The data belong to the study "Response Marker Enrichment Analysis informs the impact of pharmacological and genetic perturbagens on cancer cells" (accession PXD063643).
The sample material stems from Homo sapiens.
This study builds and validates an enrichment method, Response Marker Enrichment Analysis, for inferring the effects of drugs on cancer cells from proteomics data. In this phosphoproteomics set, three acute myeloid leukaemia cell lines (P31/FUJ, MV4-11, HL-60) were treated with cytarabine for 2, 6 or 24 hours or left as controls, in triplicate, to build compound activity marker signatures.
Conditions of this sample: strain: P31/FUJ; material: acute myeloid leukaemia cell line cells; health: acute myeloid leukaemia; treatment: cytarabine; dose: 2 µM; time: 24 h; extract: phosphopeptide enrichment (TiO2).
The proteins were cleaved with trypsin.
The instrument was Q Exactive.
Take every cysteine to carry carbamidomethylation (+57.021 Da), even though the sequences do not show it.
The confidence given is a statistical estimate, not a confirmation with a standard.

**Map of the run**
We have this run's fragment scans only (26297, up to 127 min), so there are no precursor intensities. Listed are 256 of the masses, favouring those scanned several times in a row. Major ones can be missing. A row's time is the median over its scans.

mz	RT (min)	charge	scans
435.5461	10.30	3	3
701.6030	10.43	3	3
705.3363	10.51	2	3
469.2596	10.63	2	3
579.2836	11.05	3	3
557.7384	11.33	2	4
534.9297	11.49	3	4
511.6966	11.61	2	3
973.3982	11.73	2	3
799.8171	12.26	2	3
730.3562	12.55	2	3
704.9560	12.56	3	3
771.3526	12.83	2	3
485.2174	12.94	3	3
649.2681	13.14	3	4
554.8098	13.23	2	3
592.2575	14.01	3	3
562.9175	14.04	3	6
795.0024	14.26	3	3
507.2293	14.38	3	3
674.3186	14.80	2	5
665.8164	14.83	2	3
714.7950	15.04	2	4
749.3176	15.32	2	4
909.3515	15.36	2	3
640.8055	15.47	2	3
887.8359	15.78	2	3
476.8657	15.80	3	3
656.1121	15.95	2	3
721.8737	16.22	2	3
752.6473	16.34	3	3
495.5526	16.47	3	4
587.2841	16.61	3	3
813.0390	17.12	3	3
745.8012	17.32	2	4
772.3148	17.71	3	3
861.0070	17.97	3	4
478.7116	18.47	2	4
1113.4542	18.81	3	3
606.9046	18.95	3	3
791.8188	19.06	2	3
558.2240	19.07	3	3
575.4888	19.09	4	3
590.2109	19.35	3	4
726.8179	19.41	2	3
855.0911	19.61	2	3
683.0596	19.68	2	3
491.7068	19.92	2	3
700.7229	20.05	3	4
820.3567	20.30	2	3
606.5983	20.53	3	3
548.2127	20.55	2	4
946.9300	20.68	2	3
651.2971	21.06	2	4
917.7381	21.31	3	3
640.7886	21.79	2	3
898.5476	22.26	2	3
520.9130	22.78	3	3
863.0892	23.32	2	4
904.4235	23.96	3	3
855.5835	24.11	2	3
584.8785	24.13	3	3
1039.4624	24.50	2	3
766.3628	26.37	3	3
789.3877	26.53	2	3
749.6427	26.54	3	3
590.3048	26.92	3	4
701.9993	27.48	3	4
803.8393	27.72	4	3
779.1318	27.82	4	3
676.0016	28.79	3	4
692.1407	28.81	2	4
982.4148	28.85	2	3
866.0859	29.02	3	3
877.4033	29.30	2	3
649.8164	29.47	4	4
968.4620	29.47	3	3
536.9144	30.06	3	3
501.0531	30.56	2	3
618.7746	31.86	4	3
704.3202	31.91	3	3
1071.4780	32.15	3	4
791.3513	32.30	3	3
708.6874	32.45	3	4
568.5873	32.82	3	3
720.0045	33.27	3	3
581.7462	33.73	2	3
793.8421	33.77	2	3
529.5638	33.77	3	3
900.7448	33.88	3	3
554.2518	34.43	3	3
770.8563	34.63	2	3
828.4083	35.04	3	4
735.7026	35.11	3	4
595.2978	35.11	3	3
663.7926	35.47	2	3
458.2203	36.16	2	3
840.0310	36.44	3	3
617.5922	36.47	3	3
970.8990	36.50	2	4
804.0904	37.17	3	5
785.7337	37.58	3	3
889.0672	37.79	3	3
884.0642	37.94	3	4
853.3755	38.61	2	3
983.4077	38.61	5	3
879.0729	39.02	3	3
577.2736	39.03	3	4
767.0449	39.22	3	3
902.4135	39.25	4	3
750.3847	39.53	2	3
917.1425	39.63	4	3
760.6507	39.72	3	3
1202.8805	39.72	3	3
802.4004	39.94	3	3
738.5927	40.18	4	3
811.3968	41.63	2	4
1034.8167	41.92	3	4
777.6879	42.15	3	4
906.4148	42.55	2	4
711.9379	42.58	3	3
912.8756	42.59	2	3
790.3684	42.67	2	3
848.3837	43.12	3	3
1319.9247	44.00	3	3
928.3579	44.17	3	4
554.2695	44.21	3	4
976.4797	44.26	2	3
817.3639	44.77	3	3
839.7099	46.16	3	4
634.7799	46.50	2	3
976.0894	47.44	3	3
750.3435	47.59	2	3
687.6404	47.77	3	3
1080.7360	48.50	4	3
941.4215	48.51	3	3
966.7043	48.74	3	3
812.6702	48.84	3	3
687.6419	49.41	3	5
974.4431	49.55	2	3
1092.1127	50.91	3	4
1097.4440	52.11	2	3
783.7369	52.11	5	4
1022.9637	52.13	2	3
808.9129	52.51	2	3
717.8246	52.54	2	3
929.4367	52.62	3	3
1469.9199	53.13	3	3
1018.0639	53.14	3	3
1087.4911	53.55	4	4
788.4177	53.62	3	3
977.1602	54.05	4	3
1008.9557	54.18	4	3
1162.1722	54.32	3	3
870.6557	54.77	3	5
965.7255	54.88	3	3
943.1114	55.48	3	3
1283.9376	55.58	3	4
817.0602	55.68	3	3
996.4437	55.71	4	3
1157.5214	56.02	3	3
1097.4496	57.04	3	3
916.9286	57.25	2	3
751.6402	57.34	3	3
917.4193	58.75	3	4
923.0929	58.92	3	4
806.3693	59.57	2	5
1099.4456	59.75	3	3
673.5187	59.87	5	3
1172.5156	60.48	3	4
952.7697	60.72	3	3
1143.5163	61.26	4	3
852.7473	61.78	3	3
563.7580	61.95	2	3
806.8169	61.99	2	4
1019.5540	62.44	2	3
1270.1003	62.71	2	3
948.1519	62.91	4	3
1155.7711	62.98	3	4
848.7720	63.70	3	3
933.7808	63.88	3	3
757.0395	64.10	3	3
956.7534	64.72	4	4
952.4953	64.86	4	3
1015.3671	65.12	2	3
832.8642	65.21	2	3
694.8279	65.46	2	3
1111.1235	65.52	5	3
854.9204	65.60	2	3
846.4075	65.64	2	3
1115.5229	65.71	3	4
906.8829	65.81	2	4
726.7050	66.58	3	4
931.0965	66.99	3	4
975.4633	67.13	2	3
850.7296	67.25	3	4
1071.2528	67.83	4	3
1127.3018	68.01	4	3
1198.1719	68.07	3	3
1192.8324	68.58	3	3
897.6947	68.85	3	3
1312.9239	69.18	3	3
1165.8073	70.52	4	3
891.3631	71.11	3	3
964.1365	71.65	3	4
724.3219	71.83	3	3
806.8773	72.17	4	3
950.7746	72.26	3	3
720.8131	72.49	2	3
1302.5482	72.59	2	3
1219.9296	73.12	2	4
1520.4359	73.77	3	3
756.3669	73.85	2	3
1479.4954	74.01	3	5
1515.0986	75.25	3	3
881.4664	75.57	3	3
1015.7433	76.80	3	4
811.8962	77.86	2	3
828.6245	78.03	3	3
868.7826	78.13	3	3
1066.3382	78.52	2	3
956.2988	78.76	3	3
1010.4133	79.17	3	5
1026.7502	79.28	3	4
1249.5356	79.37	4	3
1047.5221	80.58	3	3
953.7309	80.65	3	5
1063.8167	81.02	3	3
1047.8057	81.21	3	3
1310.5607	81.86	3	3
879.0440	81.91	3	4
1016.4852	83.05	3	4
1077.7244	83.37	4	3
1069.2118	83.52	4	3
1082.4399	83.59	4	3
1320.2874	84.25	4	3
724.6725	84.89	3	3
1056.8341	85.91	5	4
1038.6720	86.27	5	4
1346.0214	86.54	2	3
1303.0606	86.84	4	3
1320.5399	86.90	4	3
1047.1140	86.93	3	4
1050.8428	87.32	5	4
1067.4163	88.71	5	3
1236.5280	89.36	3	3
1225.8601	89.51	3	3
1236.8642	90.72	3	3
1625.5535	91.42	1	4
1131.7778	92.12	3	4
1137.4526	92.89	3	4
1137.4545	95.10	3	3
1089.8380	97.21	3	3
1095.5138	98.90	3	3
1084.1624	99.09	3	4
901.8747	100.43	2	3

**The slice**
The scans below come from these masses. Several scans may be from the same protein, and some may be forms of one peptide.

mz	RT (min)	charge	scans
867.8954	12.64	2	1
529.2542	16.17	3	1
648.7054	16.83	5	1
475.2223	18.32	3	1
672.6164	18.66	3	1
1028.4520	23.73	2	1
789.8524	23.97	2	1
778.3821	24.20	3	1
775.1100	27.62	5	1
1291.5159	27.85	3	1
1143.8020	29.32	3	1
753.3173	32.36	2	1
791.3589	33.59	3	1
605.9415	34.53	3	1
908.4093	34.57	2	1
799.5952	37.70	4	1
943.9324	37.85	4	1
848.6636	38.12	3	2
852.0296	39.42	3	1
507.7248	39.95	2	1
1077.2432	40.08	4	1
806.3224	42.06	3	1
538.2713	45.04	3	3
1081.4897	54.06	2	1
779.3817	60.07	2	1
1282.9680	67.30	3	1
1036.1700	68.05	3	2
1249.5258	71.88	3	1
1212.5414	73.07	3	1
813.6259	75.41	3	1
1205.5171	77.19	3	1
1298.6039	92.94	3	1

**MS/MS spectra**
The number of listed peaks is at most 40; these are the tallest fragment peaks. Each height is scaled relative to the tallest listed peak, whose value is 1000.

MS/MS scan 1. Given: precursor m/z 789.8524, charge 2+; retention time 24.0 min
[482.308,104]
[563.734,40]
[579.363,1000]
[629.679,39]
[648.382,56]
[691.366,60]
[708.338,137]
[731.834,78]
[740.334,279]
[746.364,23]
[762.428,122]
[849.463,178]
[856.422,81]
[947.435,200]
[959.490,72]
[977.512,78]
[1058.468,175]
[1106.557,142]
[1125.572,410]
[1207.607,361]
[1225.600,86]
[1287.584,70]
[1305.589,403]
First choice: ICTEQSNS(+79.97)PPPIR - 99%
Identified fragments: 482.31 y4 | 579.36 y5 | 648.38 y6-H3PO4 | 746.36 y6 | 762.43 y7-H3PO4 | 849.46 y8-H3PO4 | 947.44 y8 | 977.51 y9-H3PO4 | 1058.47 y9-NH3 | 1106.56 y10-H3PO4 | 1207.61 y11-H3PO4 | 1287.58 y11-H2O | 1305.59 y11

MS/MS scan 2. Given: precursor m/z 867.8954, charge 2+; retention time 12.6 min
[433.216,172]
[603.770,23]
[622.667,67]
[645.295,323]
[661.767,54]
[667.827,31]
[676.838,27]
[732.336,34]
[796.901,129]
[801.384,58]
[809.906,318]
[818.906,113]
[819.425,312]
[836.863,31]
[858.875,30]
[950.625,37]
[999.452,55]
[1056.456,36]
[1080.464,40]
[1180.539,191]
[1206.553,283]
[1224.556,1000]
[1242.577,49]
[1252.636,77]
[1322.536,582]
First choice: GVQKPAGPSTS(+79.97)PDGNSR - 35%; GVQKPAGPS(+79.97)TSPDGNSR - 30%; GVQKPAGPST(+79.97)SPDGNSR - 20%
Identified fragments under the best match: 433.22 y4 | 645.30 y6 | 661.77 y13 2+ | 676.84 y14-H3PO4 2+ | 818.91 parent-H3PO4 2+ | 858.88 parent-H2O 2+ | 999.45 y10-H3PO4 | 1056.46 y11-H3PO4 | 1224.56 y13-H3PO4 | 1322.54 y13

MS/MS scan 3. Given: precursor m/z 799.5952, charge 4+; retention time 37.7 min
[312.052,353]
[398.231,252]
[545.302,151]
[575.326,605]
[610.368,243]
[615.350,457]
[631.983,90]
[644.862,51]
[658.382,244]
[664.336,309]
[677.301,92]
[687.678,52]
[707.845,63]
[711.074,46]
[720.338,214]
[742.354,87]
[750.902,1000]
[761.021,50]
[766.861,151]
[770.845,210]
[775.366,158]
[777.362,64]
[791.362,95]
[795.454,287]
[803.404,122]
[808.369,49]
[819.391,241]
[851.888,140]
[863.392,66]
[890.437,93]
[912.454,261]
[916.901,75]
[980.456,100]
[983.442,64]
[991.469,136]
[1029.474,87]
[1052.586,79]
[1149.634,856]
First choice: EQHNVS(+79.97)PRDSAEGNDS(+79.97)YPSGIHLELQR - 40%; EQHNVS(+79.97)PRDS(+79.97)AEGNDSYPSGIHLELQR - 25%; EQHNVS(+79.97)PRDSAEGNDSY(+79.97)PSGIHLELQR - 15%; something else - 20%
Identified fragments under the best match: 398.23 y6 2+ | 545.30 y4 | 575.33 y10 2+ | 658.38 y5 | 677.30 b6-H3PO4 | 795.45 y6 | 983.44 y17 2+ | 1052.59 y9 | 1149.63 y10

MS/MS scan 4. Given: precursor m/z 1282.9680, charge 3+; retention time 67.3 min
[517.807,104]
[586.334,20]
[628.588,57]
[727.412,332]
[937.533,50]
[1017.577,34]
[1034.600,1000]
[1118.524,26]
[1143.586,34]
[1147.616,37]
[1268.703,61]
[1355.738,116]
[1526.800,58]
First choice: FTSSQTQSPTPPKPPS(+79.97)PSFELGLSSFPPLPGAAGNLK - 15%; FTSSQTQS(+79.97)PTPPKPPSPSFELGLSSFPPLPGAAGNLK - 15%; FTSSQTQSPT(+79.97)PPKPPSPSFELGLSSFPPLPGAAGNLK - 10%; something else - 60%
Identified fragments under the best match: 517.81 y11 2+ | 727.41 y8 | 1017.58 y11-NH3 | 1034.60 y11 | 1268.70 y13 | 1355.74 y14

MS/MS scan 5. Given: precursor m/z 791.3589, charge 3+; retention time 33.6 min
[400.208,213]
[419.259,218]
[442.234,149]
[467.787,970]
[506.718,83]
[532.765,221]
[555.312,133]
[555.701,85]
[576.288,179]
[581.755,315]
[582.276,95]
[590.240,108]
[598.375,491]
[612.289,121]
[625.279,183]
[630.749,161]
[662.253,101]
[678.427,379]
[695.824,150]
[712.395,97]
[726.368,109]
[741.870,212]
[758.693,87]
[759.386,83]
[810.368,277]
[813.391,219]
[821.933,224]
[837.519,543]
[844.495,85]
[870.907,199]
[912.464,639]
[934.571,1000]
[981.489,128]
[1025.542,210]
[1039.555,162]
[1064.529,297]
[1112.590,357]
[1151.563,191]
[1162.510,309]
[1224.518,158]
First choice: SPEKIEEVLSPEGS(+79.97)PSKS(+79.97)PSK - 60%; SPEKIEEVLSPEGS(+79.97)PS(+79.97)KSPSK - 15%; SPEKIEEVLSPEGS(+79.97)PSKSPS(+79.97)K - 10%; something else - 15%
Identified fragments under the best match: 442.23 b4 | 555.31 b5 | 581.76 y11-H3PO4 2+ | 625.28 y12-H3PO4 2+ | 630.75 y11 2+ | 712.40 y7-H3PO4 | 726.37 internal-PEKIEE | 758.69 parent-H3PO4 3+ | 810.37 y7 | 813.39 b7 | 912.46 b8 | 1025.54 b9 | 1112.59 b10 | 1162.51 y11-H3PO4

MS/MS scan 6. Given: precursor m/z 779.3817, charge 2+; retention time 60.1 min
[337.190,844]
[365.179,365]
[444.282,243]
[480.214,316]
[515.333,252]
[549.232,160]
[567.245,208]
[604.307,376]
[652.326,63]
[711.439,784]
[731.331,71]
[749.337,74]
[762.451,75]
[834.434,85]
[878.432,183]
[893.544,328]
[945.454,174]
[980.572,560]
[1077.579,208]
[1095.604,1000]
First choice: (-17.03)-QPGVDSLS(+79.97)PVASLPK - 99%
Identified fragments: 365.18 b4 | 444.28 y4 | 480.21 b5 | 549.23 b6-H2O | 567.25 b6 | 711.44 y7 | 749.34 b8-H3PO4 | 878.43 y8 | 893.54 y9-H3PO4 | 945.45 b10-H3PO4 | 980.57 y10-H3PO4 | 1095.60 y11-H3PO4

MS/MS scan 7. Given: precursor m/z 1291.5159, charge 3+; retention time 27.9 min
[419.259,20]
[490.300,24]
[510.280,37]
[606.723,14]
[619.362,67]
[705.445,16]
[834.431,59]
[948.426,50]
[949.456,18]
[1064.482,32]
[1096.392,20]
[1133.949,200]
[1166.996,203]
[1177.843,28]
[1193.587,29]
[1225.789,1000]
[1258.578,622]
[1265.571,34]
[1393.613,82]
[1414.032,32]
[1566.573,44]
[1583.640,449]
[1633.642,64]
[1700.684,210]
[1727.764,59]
First choice: FKPHPS(+79.97)NMMSKLSS(+79.97)EDEEEDEAEDDQSEASGKK selected as M+1 - 10%; FKPHPS(+79.97)NMMSKLS(+79.97)SEDEEEDEAEDDQSEASGKK selected as M+1 - 10%; FKPHPS(+79.97)NMMS(+79.97)KLSSEDEEEDEAEDDQSEASGKK selected as M+1 - 10%; FKPHPSNMMS(+79.97)KLSS(+79.97)EDEEEDEAEDDQSEASGKK selected as M+1 - 10%; something else - 60%
Identified fragments under the best match: 419.26 y4 | 490.30 y5 | 510.28 b4 | 834.43 y8 | 949.46 y9 | 1064.48 y10 | 1393.61 y13

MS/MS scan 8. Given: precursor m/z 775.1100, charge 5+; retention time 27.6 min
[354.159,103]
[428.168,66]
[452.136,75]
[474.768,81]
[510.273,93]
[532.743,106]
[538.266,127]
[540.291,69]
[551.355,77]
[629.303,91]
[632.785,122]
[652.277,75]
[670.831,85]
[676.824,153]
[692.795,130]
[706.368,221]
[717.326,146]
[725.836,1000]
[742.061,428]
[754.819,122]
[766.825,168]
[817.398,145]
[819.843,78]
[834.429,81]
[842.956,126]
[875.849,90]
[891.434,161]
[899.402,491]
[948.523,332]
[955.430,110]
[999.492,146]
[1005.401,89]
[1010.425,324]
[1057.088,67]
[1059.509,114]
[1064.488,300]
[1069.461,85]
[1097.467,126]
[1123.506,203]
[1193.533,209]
First choice: FKPHPS(+79.97)NMMSKLS(+79.97)SEDEEEDEAEDDQSEASGKK - 10%; FKPHPS(+79.97)NMMSKLSS(+79.97)EDEEEDEAEDDQSEASGKK - 10%; FKPHPSNMMS(+79.97)KLS(+79.97)SEDEEEDEAEDDQSEASGKK - 10%; FKPHPSNMMS(+79.97)KLSS(+79.97)EDEEEDEAEDDQSEASGKK - 10%; something else - 60%
Identified fragments under the best match: 510.27 b4 | 532.74 y10 2+ | 632.79 y12 2+ | 706.37 y7 | 754.82 y14 2+ | 817.40 y8-NH3 | 834.43 y8 | 1064.49 y10 | 1193.53 y11

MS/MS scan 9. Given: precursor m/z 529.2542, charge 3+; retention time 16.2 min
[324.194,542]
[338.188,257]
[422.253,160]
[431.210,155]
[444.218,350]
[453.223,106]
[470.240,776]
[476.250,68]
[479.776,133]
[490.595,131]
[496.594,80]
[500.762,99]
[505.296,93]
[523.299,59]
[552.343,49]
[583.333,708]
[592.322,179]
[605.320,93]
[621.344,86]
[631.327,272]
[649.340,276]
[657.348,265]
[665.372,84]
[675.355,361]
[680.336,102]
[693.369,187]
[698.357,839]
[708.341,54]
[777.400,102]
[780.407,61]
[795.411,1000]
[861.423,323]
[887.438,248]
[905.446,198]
First choice: PRPATST(+79.97)PDLASHR - 55%; PRPATS(+79.97)TPDLASHR - 30%
Identified fragments under the best match: 422.25 b4 | 453.22 y4-NH3 | 496.59 parent-H3PO4 3+ | 505.30 b5-H2O | 523.30 b5 | 583.33 y5 | 592.32 b6-H2O | 693.37 b7-H3PO4 | 698.36 y6 | 777.40 y7-H2O | 795.41 y7 | 905.45 b9-H3PO4

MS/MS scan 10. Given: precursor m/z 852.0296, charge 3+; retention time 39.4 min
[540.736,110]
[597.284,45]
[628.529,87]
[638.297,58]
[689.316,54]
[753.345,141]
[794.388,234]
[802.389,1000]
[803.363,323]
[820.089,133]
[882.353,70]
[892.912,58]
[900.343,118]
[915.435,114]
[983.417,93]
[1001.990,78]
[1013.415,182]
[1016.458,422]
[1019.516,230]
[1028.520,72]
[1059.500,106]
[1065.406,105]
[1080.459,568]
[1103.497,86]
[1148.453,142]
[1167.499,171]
First choice: SLSKS(+79.97)DSDLLTCSPTEDATM(+15.99)GSR - 25%; SLS(+79.97)KSDSDLLTCSPTEDATM(+15.99)GSR - 25%; S(+79.97)LSKSDSDLLTCSPTEDATM(+15.99)GSR - 20%; SLSKSDS(+79.97)DLLTCSPTEDATM(+15.99)GSR - 15%
Identified fragments under the best match: 540.74 y10 2+ | 638.30 y6 | 882.35 y8 | 900.34 b8 | 915.44 b9-H3PO4 | 983.42 y9 | 1013.42 b9 | 1028.52 b10-H3PO4 | 1080.46 y10 | 1103.50 y11-CH4SO | 1167.50 y11

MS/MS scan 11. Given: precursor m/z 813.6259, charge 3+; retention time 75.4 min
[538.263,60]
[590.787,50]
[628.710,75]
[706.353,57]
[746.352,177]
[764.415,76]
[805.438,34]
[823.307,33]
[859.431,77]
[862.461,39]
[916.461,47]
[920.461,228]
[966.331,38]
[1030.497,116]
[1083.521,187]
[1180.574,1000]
First choice: no peptide assigned

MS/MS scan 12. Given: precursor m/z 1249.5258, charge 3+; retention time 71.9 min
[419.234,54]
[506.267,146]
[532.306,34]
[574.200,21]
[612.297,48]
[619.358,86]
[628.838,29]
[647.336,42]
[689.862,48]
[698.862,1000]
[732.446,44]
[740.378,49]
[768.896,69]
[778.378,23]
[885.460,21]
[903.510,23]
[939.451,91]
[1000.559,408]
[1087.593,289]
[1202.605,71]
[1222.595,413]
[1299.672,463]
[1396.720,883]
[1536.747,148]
First choice: AEDEECENDGVGGNLLCSYGT(+79.97)PPDSPGNLLSFPR - 75%; AEDEECENDGVGGNLLCS(+79.97)YGTPPDSPGNLLSFPR - 10%; AEDEECENDGVGGNLLCSY(+79.97)GTPPDSPGNLLSFPR - 5%
Identified fragments under the best match: 419.23 y3 | 506.27 y4 | 574.20 b5 | 619.36 y5 | 689.86 y13-H2O 2+ | 698.86 y13 2+ | 732.45 y6 | 740.38 y14-H3PO4 2+ | 768.90 y15-H3PO4 2+ | 903.51 y8 | 1000.56 y9 | 1087.59 y10 | 1202.61 y11 | 1299.67 y12 | 1396.72 y13

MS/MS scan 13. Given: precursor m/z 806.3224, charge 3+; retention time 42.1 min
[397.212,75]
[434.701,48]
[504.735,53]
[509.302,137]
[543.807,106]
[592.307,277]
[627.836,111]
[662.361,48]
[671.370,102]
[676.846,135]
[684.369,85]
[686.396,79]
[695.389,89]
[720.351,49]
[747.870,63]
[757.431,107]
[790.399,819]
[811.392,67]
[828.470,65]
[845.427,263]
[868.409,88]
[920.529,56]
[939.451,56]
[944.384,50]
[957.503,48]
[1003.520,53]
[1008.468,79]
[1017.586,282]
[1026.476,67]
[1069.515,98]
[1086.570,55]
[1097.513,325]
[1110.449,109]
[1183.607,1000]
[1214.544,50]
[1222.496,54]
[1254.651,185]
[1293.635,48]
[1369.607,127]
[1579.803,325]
First choice: REPGGWGAGASAPVEDDS(+79.97)DAETY - 50%; REPGGWGAGASAPVEDDSDAET(+79.97)Y - 30%; REPGGWGAGASAPVEDDSDAETY(+79.97) - 10%
Identified fragments under the best match: 434.70 b9 2+ | 504.74 b11-H2O 2+ | 811.39 b8 | 868.41 b9 | 939.45 b10 | 1008.47 b11-H2O | 1026.48 b11 | 1069.52 a12 | 1097.51 b12 | 1293.64 b14

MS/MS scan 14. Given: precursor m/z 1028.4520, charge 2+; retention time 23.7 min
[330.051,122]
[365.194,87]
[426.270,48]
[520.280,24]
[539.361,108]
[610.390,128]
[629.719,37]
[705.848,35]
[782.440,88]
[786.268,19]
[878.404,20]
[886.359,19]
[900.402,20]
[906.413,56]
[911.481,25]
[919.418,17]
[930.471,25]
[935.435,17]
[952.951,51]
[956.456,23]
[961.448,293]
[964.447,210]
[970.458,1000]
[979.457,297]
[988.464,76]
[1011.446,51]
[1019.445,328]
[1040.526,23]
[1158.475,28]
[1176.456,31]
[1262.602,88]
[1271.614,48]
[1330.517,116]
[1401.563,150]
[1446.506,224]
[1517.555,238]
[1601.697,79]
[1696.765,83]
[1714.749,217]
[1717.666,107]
First choice: KPLSLAGDEETECQSS(+79.97)PK - 75%; KPLSLAGDEETECQS(+79.97)SPK - 15%; KPLSLAGDEET(+79.97)ECQSSPK - 10%
Identified fragments under the best match: 426.27 b4 | 610.39 b6 | 782.44 b8 | 906.41 b17-H3PO4 2+ | 911.48 b9 | 979.46 parent-H3PO4 2+ | 1019.45 parent-H2O 2+ | 1040.53 b10 | 1446.51 y12 | 1517.56 y13 | 1714.75 b16-H3PO4 | 1717.67 y15

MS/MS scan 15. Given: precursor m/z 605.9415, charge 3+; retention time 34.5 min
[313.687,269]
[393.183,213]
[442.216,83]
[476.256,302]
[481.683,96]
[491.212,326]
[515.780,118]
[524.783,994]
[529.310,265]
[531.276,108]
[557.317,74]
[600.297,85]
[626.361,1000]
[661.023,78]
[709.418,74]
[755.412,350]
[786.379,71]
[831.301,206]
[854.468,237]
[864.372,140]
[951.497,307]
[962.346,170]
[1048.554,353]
First choice: SHS(+79.97)VPENMVEPPLSGR - 45%; S(+79.97)HSVPENMVEPPLSGR - 45%
Identified fragments under the best match: 313.69 y6 2+ | 393.18 b4-H3PO4 | 481.68 b8 2+ | 529.31 y5 | 626.36 y6 | 755.41 y7 | 831.30 b7 | 854.47 y8 | 864.37 b8-H3PO4 | 962.35 b8

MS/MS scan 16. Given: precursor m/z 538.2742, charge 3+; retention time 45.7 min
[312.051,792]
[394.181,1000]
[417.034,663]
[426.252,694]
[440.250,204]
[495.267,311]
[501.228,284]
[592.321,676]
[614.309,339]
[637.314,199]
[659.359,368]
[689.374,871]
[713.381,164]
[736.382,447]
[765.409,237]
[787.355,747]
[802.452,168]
First choice: AGDSAVLVLPPS(+79.97)PGPR - 90%
Identified fragments: 394.18 y7 2+ | 426.25 y4 | 495.27 y5-H3PO4 | 501.23 b6 | 592.32 y6-H3PO4 | 614.31 b7 | 689.37 y7-H3PO4 | 713.38 b8 | 787.36 y7 | 802.45 y8-H3PO4

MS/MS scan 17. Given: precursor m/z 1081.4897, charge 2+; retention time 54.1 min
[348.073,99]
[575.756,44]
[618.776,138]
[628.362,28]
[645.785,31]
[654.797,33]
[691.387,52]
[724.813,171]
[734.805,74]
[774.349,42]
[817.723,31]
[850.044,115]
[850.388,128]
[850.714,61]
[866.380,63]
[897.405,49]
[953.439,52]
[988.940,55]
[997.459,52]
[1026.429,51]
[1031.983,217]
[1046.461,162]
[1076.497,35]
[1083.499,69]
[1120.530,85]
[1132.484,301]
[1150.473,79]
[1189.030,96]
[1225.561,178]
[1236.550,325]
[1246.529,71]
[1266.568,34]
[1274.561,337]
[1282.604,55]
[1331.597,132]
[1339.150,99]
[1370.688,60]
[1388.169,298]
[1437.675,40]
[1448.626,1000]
First choice: no reliable match

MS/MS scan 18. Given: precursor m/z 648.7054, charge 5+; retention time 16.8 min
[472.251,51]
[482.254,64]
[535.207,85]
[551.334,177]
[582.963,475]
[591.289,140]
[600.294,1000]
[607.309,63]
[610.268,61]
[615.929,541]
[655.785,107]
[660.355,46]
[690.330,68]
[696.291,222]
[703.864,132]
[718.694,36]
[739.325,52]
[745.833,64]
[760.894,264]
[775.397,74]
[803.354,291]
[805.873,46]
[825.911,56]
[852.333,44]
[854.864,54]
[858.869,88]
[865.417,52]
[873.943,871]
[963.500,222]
First choice: SNVVS(+79.97)PTKNEDNGAPENSVEKPHEKPEAR - 30%; S(+79.97)NVVSPTKNEDNGAPENSVEKPHEKPEAR - 25%; something else - 45%
Identified fragments under the best match: 472.25 y4 | 482.25 y8 2+ | 582.96 y15 3+ | 660.36 y11 2+ | 760.89 y13 2+ | 873.94 y15 2+ | 963.50 y8

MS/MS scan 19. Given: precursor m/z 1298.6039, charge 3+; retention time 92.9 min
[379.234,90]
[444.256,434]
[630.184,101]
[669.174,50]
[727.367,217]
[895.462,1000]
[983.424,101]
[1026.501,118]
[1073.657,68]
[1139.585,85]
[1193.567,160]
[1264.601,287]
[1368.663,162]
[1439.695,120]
First choice: APPLPDS(+79.97)PQPLAS(+79.97)SPGPW(+15.99)GLEALAGGDLMPAPADPTAR - 50%; APPLPDS(+79.97)PQPLAS(+79.97)SP(+15.99)GPWGLEALAGGDLMPAPADPTAR - 35%; something else - 15%
Identified fragments under the best match: 379.23 b4 | 444.26 y4 | 727.37 y7 | 895.46 y9 | 983.42 b9 | 1026.50 y10 | 1139.59 y11 | 1193.57 b11 | 1264.60 b12 | 1368.66 y14 | 1439.70 y15

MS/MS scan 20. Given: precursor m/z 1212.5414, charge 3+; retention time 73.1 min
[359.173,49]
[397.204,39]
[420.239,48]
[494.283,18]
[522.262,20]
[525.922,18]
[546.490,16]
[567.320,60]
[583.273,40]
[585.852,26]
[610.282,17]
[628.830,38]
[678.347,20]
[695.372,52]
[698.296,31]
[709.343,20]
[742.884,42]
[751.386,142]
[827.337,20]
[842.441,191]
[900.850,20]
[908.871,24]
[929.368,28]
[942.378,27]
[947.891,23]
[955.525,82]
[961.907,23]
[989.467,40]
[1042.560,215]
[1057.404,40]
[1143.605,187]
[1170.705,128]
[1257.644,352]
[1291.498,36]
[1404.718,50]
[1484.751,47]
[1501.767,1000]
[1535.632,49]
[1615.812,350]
First choice: IVS(+79.97)DGEDEDDSFKDTSSINPFNTSLFQFSSVK - 85%; something else - 15%
Identified fragments: 359.17 internal-NPF | 397.20 b4-H3PO4 | 583.27 b6-H3PO4 | 678.35 y6-NH3 | 695.37 y6 | 698.30 b7-H3PO4 | 751.39 y13 2+ | 827.34 b8-H3PO4 | 842.44 y7 | 942.38 b9-H3PO4 | 955.53 y8 | 961.91 b18-H3PO4 2+ | 1042.56 y9 | 1057.40 b10-H3PO4 | 1143.61 y10 | 1257.64 y11 | 1291.50 b12-H3PO4 | 1404.72 y12 | 1484.75 y13-NH3 | 1501.77 y13 | 1615.81 y14

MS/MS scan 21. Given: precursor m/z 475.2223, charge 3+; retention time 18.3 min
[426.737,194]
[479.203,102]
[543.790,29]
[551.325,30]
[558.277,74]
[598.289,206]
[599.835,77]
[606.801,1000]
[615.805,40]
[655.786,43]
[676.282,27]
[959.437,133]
First choice: IPRPSVS(+79.97)QGCSR - 65%; IPRPS(+79.97)VSQGCSR - 25%
Identified fragments under the best match: 479.20 y4 | 551.33 b5 | 558.28 y10-H3PO4 2+ | 606.80 y11-H3PO4 2+ | 655.79 y11 2+ | 676.28 y6-H3PO4 | 959.44 y9-H3PO4

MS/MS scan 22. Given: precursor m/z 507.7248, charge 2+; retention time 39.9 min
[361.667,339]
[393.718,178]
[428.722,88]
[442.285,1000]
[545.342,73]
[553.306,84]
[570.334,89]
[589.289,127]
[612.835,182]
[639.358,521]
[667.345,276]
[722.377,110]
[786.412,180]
First choice: MNGS(+79.97)EIKR - 60%; something else - 40%
Identified fragments: 545.34 y4

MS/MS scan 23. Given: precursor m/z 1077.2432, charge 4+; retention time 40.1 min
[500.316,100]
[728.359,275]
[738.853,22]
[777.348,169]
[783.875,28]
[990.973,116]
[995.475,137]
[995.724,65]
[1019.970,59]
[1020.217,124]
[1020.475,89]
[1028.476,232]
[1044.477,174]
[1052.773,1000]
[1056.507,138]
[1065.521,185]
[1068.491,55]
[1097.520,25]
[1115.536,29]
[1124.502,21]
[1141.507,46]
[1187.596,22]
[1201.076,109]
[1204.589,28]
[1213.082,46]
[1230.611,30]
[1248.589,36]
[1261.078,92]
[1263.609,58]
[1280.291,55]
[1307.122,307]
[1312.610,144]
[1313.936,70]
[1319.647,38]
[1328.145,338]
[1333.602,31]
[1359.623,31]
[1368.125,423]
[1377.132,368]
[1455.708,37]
First choice: ET(+79.97)PQGELRPEVVEDEVPRSPVAEEPGGGGSSSSEAKLS(+79.97)PR - 25%; ETPQGELRPEVVEDEVPRS(+79.97)PVAEEPGGGGSSSSEAKLS(+79.97)PR - 20%; something else - 55%
Identified fragments under the best match: 728.36 y16-H3PO4 2+ | 777.35 y16 2+ | 990.97 y21-H3PO4 2+ | 1065.52 b19-H3PO4 2+ | 1124.50 y10-NH3 | 1141.51 y10 | 1187.60 y12-H3PO4 | 1201.08 y24-H2O 2+ | 1263.61 b23-H3PO4 2+ | 1312.61 b23 2+ | 1328.15 b24-H3PO4 2+ | 1368.13 b24-H2O 2+ | 1377.13 b24 2+ | 1455.71 y16-H3PO4

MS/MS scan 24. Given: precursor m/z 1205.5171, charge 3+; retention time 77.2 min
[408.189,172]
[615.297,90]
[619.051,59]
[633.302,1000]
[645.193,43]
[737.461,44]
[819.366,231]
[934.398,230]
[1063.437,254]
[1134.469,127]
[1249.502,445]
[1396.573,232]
First choice: GLLGTS(+79.97)LLLDTVESESDDEYFDAEDGEPQTCK selected as M+1 - 35%; GLLGT(+79.97)SLLLDTVESESDDEYFDAEDGEPQTCK selected as M+1 - 15%; GLLGTSLLLDTVESES(+79.97)DDEYFDAEDGEPQTCK selected as M+1 - 15%; GLLGTSLLLDTVES(+79.97)ESDDEYFDAEDGEPQTCK selected as M+1 - 15%; something else - 20%
Identified fragments under the best match: 408.19 y3 | 615.30 y5-H2O | 633.30 y5 | 737.46 b8-H3PO4 | 819.37 y7 | 934.40 y8 | 1063.44 y9 | 1134.47 y10 | 1249.50 y11 | 1396.57 y12

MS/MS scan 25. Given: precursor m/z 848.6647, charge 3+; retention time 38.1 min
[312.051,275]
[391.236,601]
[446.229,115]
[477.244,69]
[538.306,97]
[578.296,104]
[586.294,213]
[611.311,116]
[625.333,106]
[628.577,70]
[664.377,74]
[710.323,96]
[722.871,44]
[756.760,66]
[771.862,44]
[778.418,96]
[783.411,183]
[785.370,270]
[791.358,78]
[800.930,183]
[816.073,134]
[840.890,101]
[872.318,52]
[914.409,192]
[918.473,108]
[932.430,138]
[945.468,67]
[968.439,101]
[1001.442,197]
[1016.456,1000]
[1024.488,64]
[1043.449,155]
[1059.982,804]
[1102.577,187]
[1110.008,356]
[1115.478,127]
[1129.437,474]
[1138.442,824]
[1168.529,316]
First choice: AVSGYQSHDDS(+79.97)SDNSECSFPFK - 30%; AVSGYQS(+79.97)HDDSSDNSECSFPFK - 25%; AVSGYQSHDDSS(+79.97)DNSECSFPFK - 15%; AVS(+79.97)GYQSHDDSSDNSECSFPFK - 15%
Identified fragments under the best match: 391.24 y3 | 538.31 y4 | 625.33 y5 | 785.37 y6 | 914.41 y7 | 1001.44 y8 | 1115.48 y9 | 1129.44 b11-H3PO4 | 1138.44 y20-H3PO4 2+

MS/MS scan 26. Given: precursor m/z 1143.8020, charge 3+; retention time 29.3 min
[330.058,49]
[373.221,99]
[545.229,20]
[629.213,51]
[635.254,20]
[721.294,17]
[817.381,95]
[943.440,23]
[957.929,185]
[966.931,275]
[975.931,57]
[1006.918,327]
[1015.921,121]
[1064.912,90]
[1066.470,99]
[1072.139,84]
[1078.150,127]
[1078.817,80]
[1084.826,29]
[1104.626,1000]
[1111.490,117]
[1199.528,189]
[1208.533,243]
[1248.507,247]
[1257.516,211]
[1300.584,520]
First choice: WSAEASGKPSPSDPGSGTATMMNSSS(+79.97)RGSS(+79.97)PTR selected as M+1 - 5%; WSAEASGKPSPSDPGS(+79.97)GTATMMNSSSRGSS(+79.97)PTR selected as M+1 - 5%; WSAEASGKPSPSDPGSGTATMMNSS(+79.97)SRGSS(+79.97)PTR selected as M+1 - 5%; WSAEASGKPSPSDPGSGTATMMNS(+79.97)SSRGSS(+79.97)PTR selected as M+1 - 5%; something else - 80%
Identified fragments under the best match: 373.22 y3 | 545.23 b5 | 817.38 b8 | 1015.92 y20-H3PO4 2+ | 1064.91 y20 2+ | 1257.52 y25-H3PO4 2+ | 1300.58 b13

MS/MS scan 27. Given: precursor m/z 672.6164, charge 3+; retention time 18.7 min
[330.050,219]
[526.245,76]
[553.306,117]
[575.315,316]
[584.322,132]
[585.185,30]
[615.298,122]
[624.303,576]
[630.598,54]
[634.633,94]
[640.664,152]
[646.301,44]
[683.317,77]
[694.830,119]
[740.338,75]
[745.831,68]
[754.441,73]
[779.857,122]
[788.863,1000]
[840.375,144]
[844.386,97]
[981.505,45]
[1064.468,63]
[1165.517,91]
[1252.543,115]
First choice: GS(+79.97)SQPNLSTSHSEQEYGK - 50%; GSS(+79.97)QPNLSTSHSEQEYGK - 35%
Identified fragments under the best match: 624.30 y5 | 683.32 y12 2+ | 740.34 y13 2+ | 779.86 y14-H2O 2+ | 788.86 y14 2+ | 840.38 y7 | 844.39 y15-NH3 2+ | 1064.47 y9 | 1165.52 y10 | 1252.54 y11

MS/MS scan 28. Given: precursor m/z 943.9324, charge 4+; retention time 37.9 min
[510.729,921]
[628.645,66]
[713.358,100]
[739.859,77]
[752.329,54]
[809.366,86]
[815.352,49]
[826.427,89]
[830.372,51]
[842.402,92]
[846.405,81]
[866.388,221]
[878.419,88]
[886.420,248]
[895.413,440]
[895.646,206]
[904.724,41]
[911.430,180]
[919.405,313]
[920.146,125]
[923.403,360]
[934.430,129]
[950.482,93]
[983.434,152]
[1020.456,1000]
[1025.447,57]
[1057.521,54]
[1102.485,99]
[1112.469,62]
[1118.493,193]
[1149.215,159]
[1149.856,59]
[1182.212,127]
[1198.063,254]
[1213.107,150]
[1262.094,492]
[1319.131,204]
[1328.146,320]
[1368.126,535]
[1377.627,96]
First choice: ETPQGELRPEVVEDEVPRS(+79.97)PVAEEPGGGGSSSSEAK - 45%; ET(+79.97)PQGELRPEVVEDEVPRSPVAEEPGGGGSSSSEAK - 15%; something else - 40%
Identified fragments under the best match: 510.73 y12 2+ | 752.33 y8 | 809.37 y9 | 846.41 b15-NH3 2+ | 866.39 y10 | 923.40 y11 | 934.43 y20-H3PO4 2+ | 983.43 y20 2+ | 1020.46 y12 | 1149.22 y33 3+ | 1328.15 b24-H3PO4 2+ | 1368.13 b24-H2O 2+

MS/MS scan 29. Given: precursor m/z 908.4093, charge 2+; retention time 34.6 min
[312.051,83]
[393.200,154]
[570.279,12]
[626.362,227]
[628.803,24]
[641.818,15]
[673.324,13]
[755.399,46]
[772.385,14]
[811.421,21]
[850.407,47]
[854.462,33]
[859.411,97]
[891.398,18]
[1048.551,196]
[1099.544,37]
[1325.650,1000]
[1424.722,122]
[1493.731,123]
First choice: SHS(+79.97)VPENMVEPPLSGR - 45%; S(+79.97)HSVPENMVEPPLSGR - 40%
Identified fragments under the best match: 626.36 y6 | 755.40 y7 | 854.46 y8 | 859.41 parent-H3PO4 2+ | 1099.54 y10 | 1325.65 y12 | 1424.72 y13 | 1493.73 y14-H3PO4

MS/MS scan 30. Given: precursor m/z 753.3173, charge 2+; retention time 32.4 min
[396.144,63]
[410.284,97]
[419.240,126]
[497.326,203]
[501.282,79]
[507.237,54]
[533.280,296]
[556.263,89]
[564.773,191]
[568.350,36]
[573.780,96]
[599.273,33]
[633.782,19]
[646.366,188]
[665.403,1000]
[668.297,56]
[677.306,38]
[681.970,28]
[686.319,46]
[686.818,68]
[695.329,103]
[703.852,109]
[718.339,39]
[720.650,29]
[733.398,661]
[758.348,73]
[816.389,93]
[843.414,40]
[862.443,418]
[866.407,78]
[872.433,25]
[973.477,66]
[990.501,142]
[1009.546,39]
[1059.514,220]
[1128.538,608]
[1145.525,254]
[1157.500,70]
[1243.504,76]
First choice: SSSSS(+79.97)QESLNRPF - 98%
Identified fragments: 419.24 y3 | 533.28 y4 | 573.78 y10-H3PO4 2+ | 646.37 y5 | 733.40 y6 | 862.44 y7 | 973.48 y8-NH3 | 990.50 y8 | 1059.51 y9-H3PO4 | 1145.53 b11-H3PO4 | 1157.50 y9 | 1243.50 b11

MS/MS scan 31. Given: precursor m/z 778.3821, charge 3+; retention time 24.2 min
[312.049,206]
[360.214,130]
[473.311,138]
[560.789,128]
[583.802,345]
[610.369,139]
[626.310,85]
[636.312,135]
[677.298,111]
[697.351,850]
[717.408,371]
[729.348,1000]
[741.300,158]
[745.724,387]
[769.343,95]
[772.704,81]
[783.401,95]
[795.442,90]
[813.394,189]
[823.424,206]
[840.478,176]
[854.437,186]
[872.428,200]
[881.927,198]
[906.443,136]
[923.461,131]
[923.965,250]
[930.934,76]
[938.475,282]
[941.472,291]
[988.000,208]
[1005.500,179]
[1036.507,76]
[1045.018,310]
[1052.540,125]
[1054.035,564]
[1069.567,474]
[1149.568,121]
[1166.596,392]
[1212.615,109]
First choice: KPSGLNGEASKS(+79.97)QEMVHLVNK - 98%
Identified fragments: 473.31 y4 | 583.80 y10-H3PO4 2+ | 610.37 y5 | 745.72 parent-H3PO4 3+ | 772.70 parent-NH3 3+ | 783.40 b8 | 840.48 y7 | 854.44 b9 | 881.93 b17-H3PO4 2+ | 923.46 b10-H2O | 938.48 b18-H3PO4 2+ | 941.47 b10 | 1052.54 b11-NH3 | 1054.04 y20-H3PO4 2+ | 1069.57 b11 | 1166.60 y10-H3PO4

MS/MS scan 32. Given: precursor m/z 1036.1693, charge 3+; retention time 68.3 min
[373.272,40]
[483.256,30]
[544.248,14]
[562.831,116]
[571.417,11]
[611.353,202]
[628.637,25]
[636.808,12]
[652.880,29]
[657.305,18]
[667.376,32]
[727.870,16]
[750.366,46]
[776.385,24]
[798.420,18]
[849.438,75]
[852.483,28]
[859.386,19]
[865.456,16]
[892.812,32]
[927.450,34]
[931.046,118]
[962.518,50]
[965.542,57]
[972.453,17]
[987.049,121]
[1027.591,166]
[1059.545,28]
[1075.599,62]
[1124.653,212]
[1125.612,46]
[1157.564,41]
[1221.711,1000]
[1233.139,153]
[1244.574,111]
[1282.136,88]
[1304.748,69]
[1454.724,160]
First choice: DMSPLSETEMALGKDVT(+79.97)PPPETEVVLIK - 90%
Identified fragments: 544.25 b5 | 562.83 y10 2+ | 571.42 y5 | 611.35 y11 2+ | 652.88 y12-H3PO4 2+ | 657.31 internal-PLSETE | 852.48 y16-H3PO4 2+ | 1027.59 y9 | 1124.65 y10 | 1221.71 y11 | 1233.14 y23-H3PO4 2+ | 1282.14 y23 2+ | 1304.75 y12-H3PO4

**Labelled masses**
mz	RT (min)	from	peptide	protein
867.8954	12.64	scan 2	GVQKPAGPSTS(+79.97)PDGNSR (site uncertain)	PRAG1
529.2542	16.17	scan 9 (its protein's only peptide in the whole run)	PRPATST(+79.97)PDLASHR (site uncertain)	PTPN14 (rests on one peptide)
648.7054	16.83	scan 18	SNVVS(+79.97)PTKNEDNGAPENSVEKPHEKPEAR (only a guess)	LARP4, if the peptide is right
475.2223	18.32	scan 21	IPRPSVS(+79.97)QGCSR (site uncertain)	CLASP2
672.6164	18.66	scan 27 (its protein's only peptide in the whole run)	GS(+79.97)SQPNLSTSHSEQEYGK (site uncertain)	EPN2 (rests on one peptide)
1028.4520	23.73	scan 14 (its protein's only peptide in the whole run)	KPLSLAGDEETECQSS(+79.97)PK (site uncertain)	TRPT1 (rests on one peptide)
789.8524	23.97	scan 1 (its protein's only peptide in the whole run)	ICTEQSNS(+79.97)PPPIR	PTPN14 (rests on one peptide)
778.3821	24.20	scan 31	KPSGLNGEASKS(+79.97)QEMVHLVNK	CD44
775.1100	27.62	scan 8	FKPHPS(+79.97)NMMSKLS(+79.97)SEDEEEDEAEDDQSEASGKK (only a guess)	NGDN, if the peptide is right
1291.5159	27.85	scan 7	FKPHPS(+79.97)NMMSKLSS(+79.97)EDEEEDEAEDDQSEASGKK selected as M+1 (only a guess)	NGDN, if the peptide is right
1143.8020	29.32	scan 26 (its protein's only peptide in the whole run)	WSAEASGKPSPSDPGSGTATMMNSSS(+79.97)RGSS(+79.97)PTR selected as M+1 (only a guess)	MIA3, if the peptide is right (rests on one peptide)
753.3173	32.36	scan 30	SSSSS(+79.97)QESLNRPF	CLASP2
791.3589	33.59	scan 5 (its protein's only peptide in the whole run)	SPEKIEEVLSPEGS(+79.97)PSKS(+79.97)PSK (site uncertain)	ADD3 (rests on one peptide)
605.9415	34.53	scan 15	SHS(+79.97)VPENMVEPPLSGR (site uncertain)	PLEKHG3
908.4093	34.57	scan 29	SHS(+79.97)VPENMVEPPLSGR (site uncertain)	PLEKHG3
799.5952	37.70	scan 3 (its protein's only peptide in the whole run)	EQHNVS(+79.97)PRDSAEGNDS(+79.97)YPSGIHLELQR (only a guess)	SLC26A2, if the peptide is right (rests on one peptide)
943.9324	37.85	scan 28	ETPQGELRPEVVEDEVPRS(+79.97)PVAEEPGGGGSSSSEAK (only a guess)	SH3BP5L, if the peptide is right
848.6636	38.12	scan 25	AVSGYQSHDDS(+79.97)SDNSECSFPFK (site uncertain)	ZMYM2
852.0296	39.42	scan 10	SLSKS(+79.97)DSDLLTCSPTEDATM(+15.99)GSR (site uncertain)	ANKS1A
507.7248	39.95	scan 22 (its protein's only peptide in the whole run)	MNGS(+79.97)EIKR (uncertain)	IFNGR1, if the peptide is right (rests on one peptide)
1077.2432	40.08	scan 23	ET(+79.97)PQGELRPEVVEDEVPRSPVAEEPGGGGSSSSEAKLS(+79.97)PR (only a guess)	SH3BP5L, if the peptide is right
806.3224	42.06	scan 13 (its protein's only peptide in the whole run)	REPGGWGAGASAPVEDDS(+79.97)DAETY (site uncertain)	AVEN (rests on one peptide)
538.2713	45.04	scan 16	AGDSAVLVLPPS(+79.97)PGPR	PDLIM2
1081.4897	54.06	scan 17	unlabelled	-
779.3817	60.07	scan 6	(-17.03)-QPGVDSLS(+79.97)PVASLPK	ZMYM2
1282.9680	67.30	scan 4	FTSSQTQSPTPPKPPS(+79.97)PSFELGLSSFPPLPGAAGNLK (only a guess)	LARP4B, if the peptide is right
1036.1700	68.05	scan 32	DMSPLSETEMALGKDVT(+79.97)PPPETEVVLIK	MAP4
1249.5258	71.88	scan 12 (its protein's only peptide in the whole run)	AEDEECENDGVGGNLLCSYGT(+79.97)PPDSPGNLLSFPR (site uncertain)	PIP4K2B (rests on one peptide)
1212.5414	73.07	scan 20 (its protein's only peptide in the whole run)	IVS(+79.97)DGEDEDDSFKDTSSINPFNTSLFQFSSVK	ERCC6L (rests on one peptide)
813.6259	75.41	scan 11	unlabelled	-
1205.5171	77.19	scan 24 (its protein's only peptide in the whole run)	GLLGTS(+79.97)LLLDTVESESDDEYFDAEDGEPQTCK selected as M+1 (only a guess)	VPS13C, if the peptide is right (rests on one peptide)
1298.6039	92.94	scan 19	APPLPDS(+79.97)PQPLAS(+79.97)SPGPW(+15.99)GLEALAGGDLMPAPADPTAR (site uncertain)	FCHO1

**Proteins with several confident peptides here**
- Scans 1 and 9: 2 peptides of Tyrosine-protein phosphatase non-receptor type 14 (PTPN14, Q15678). These scans cover residues 307-319 and 573-586 of its 1187 residues.
- Scans 6 and 25: 2 peptides of Zinc finger MYM-type protein 2 (ZMYM2, Q9UBW7). These scans cover residues 298-312 and 1050-1071 of its 1377 residues.
- Scans 21 and 30: 2 peptides of CLIP-associating protein 2 (CLASP2, O75122). These scans cover residues 323-335 and 519-530 of its 1294 residues.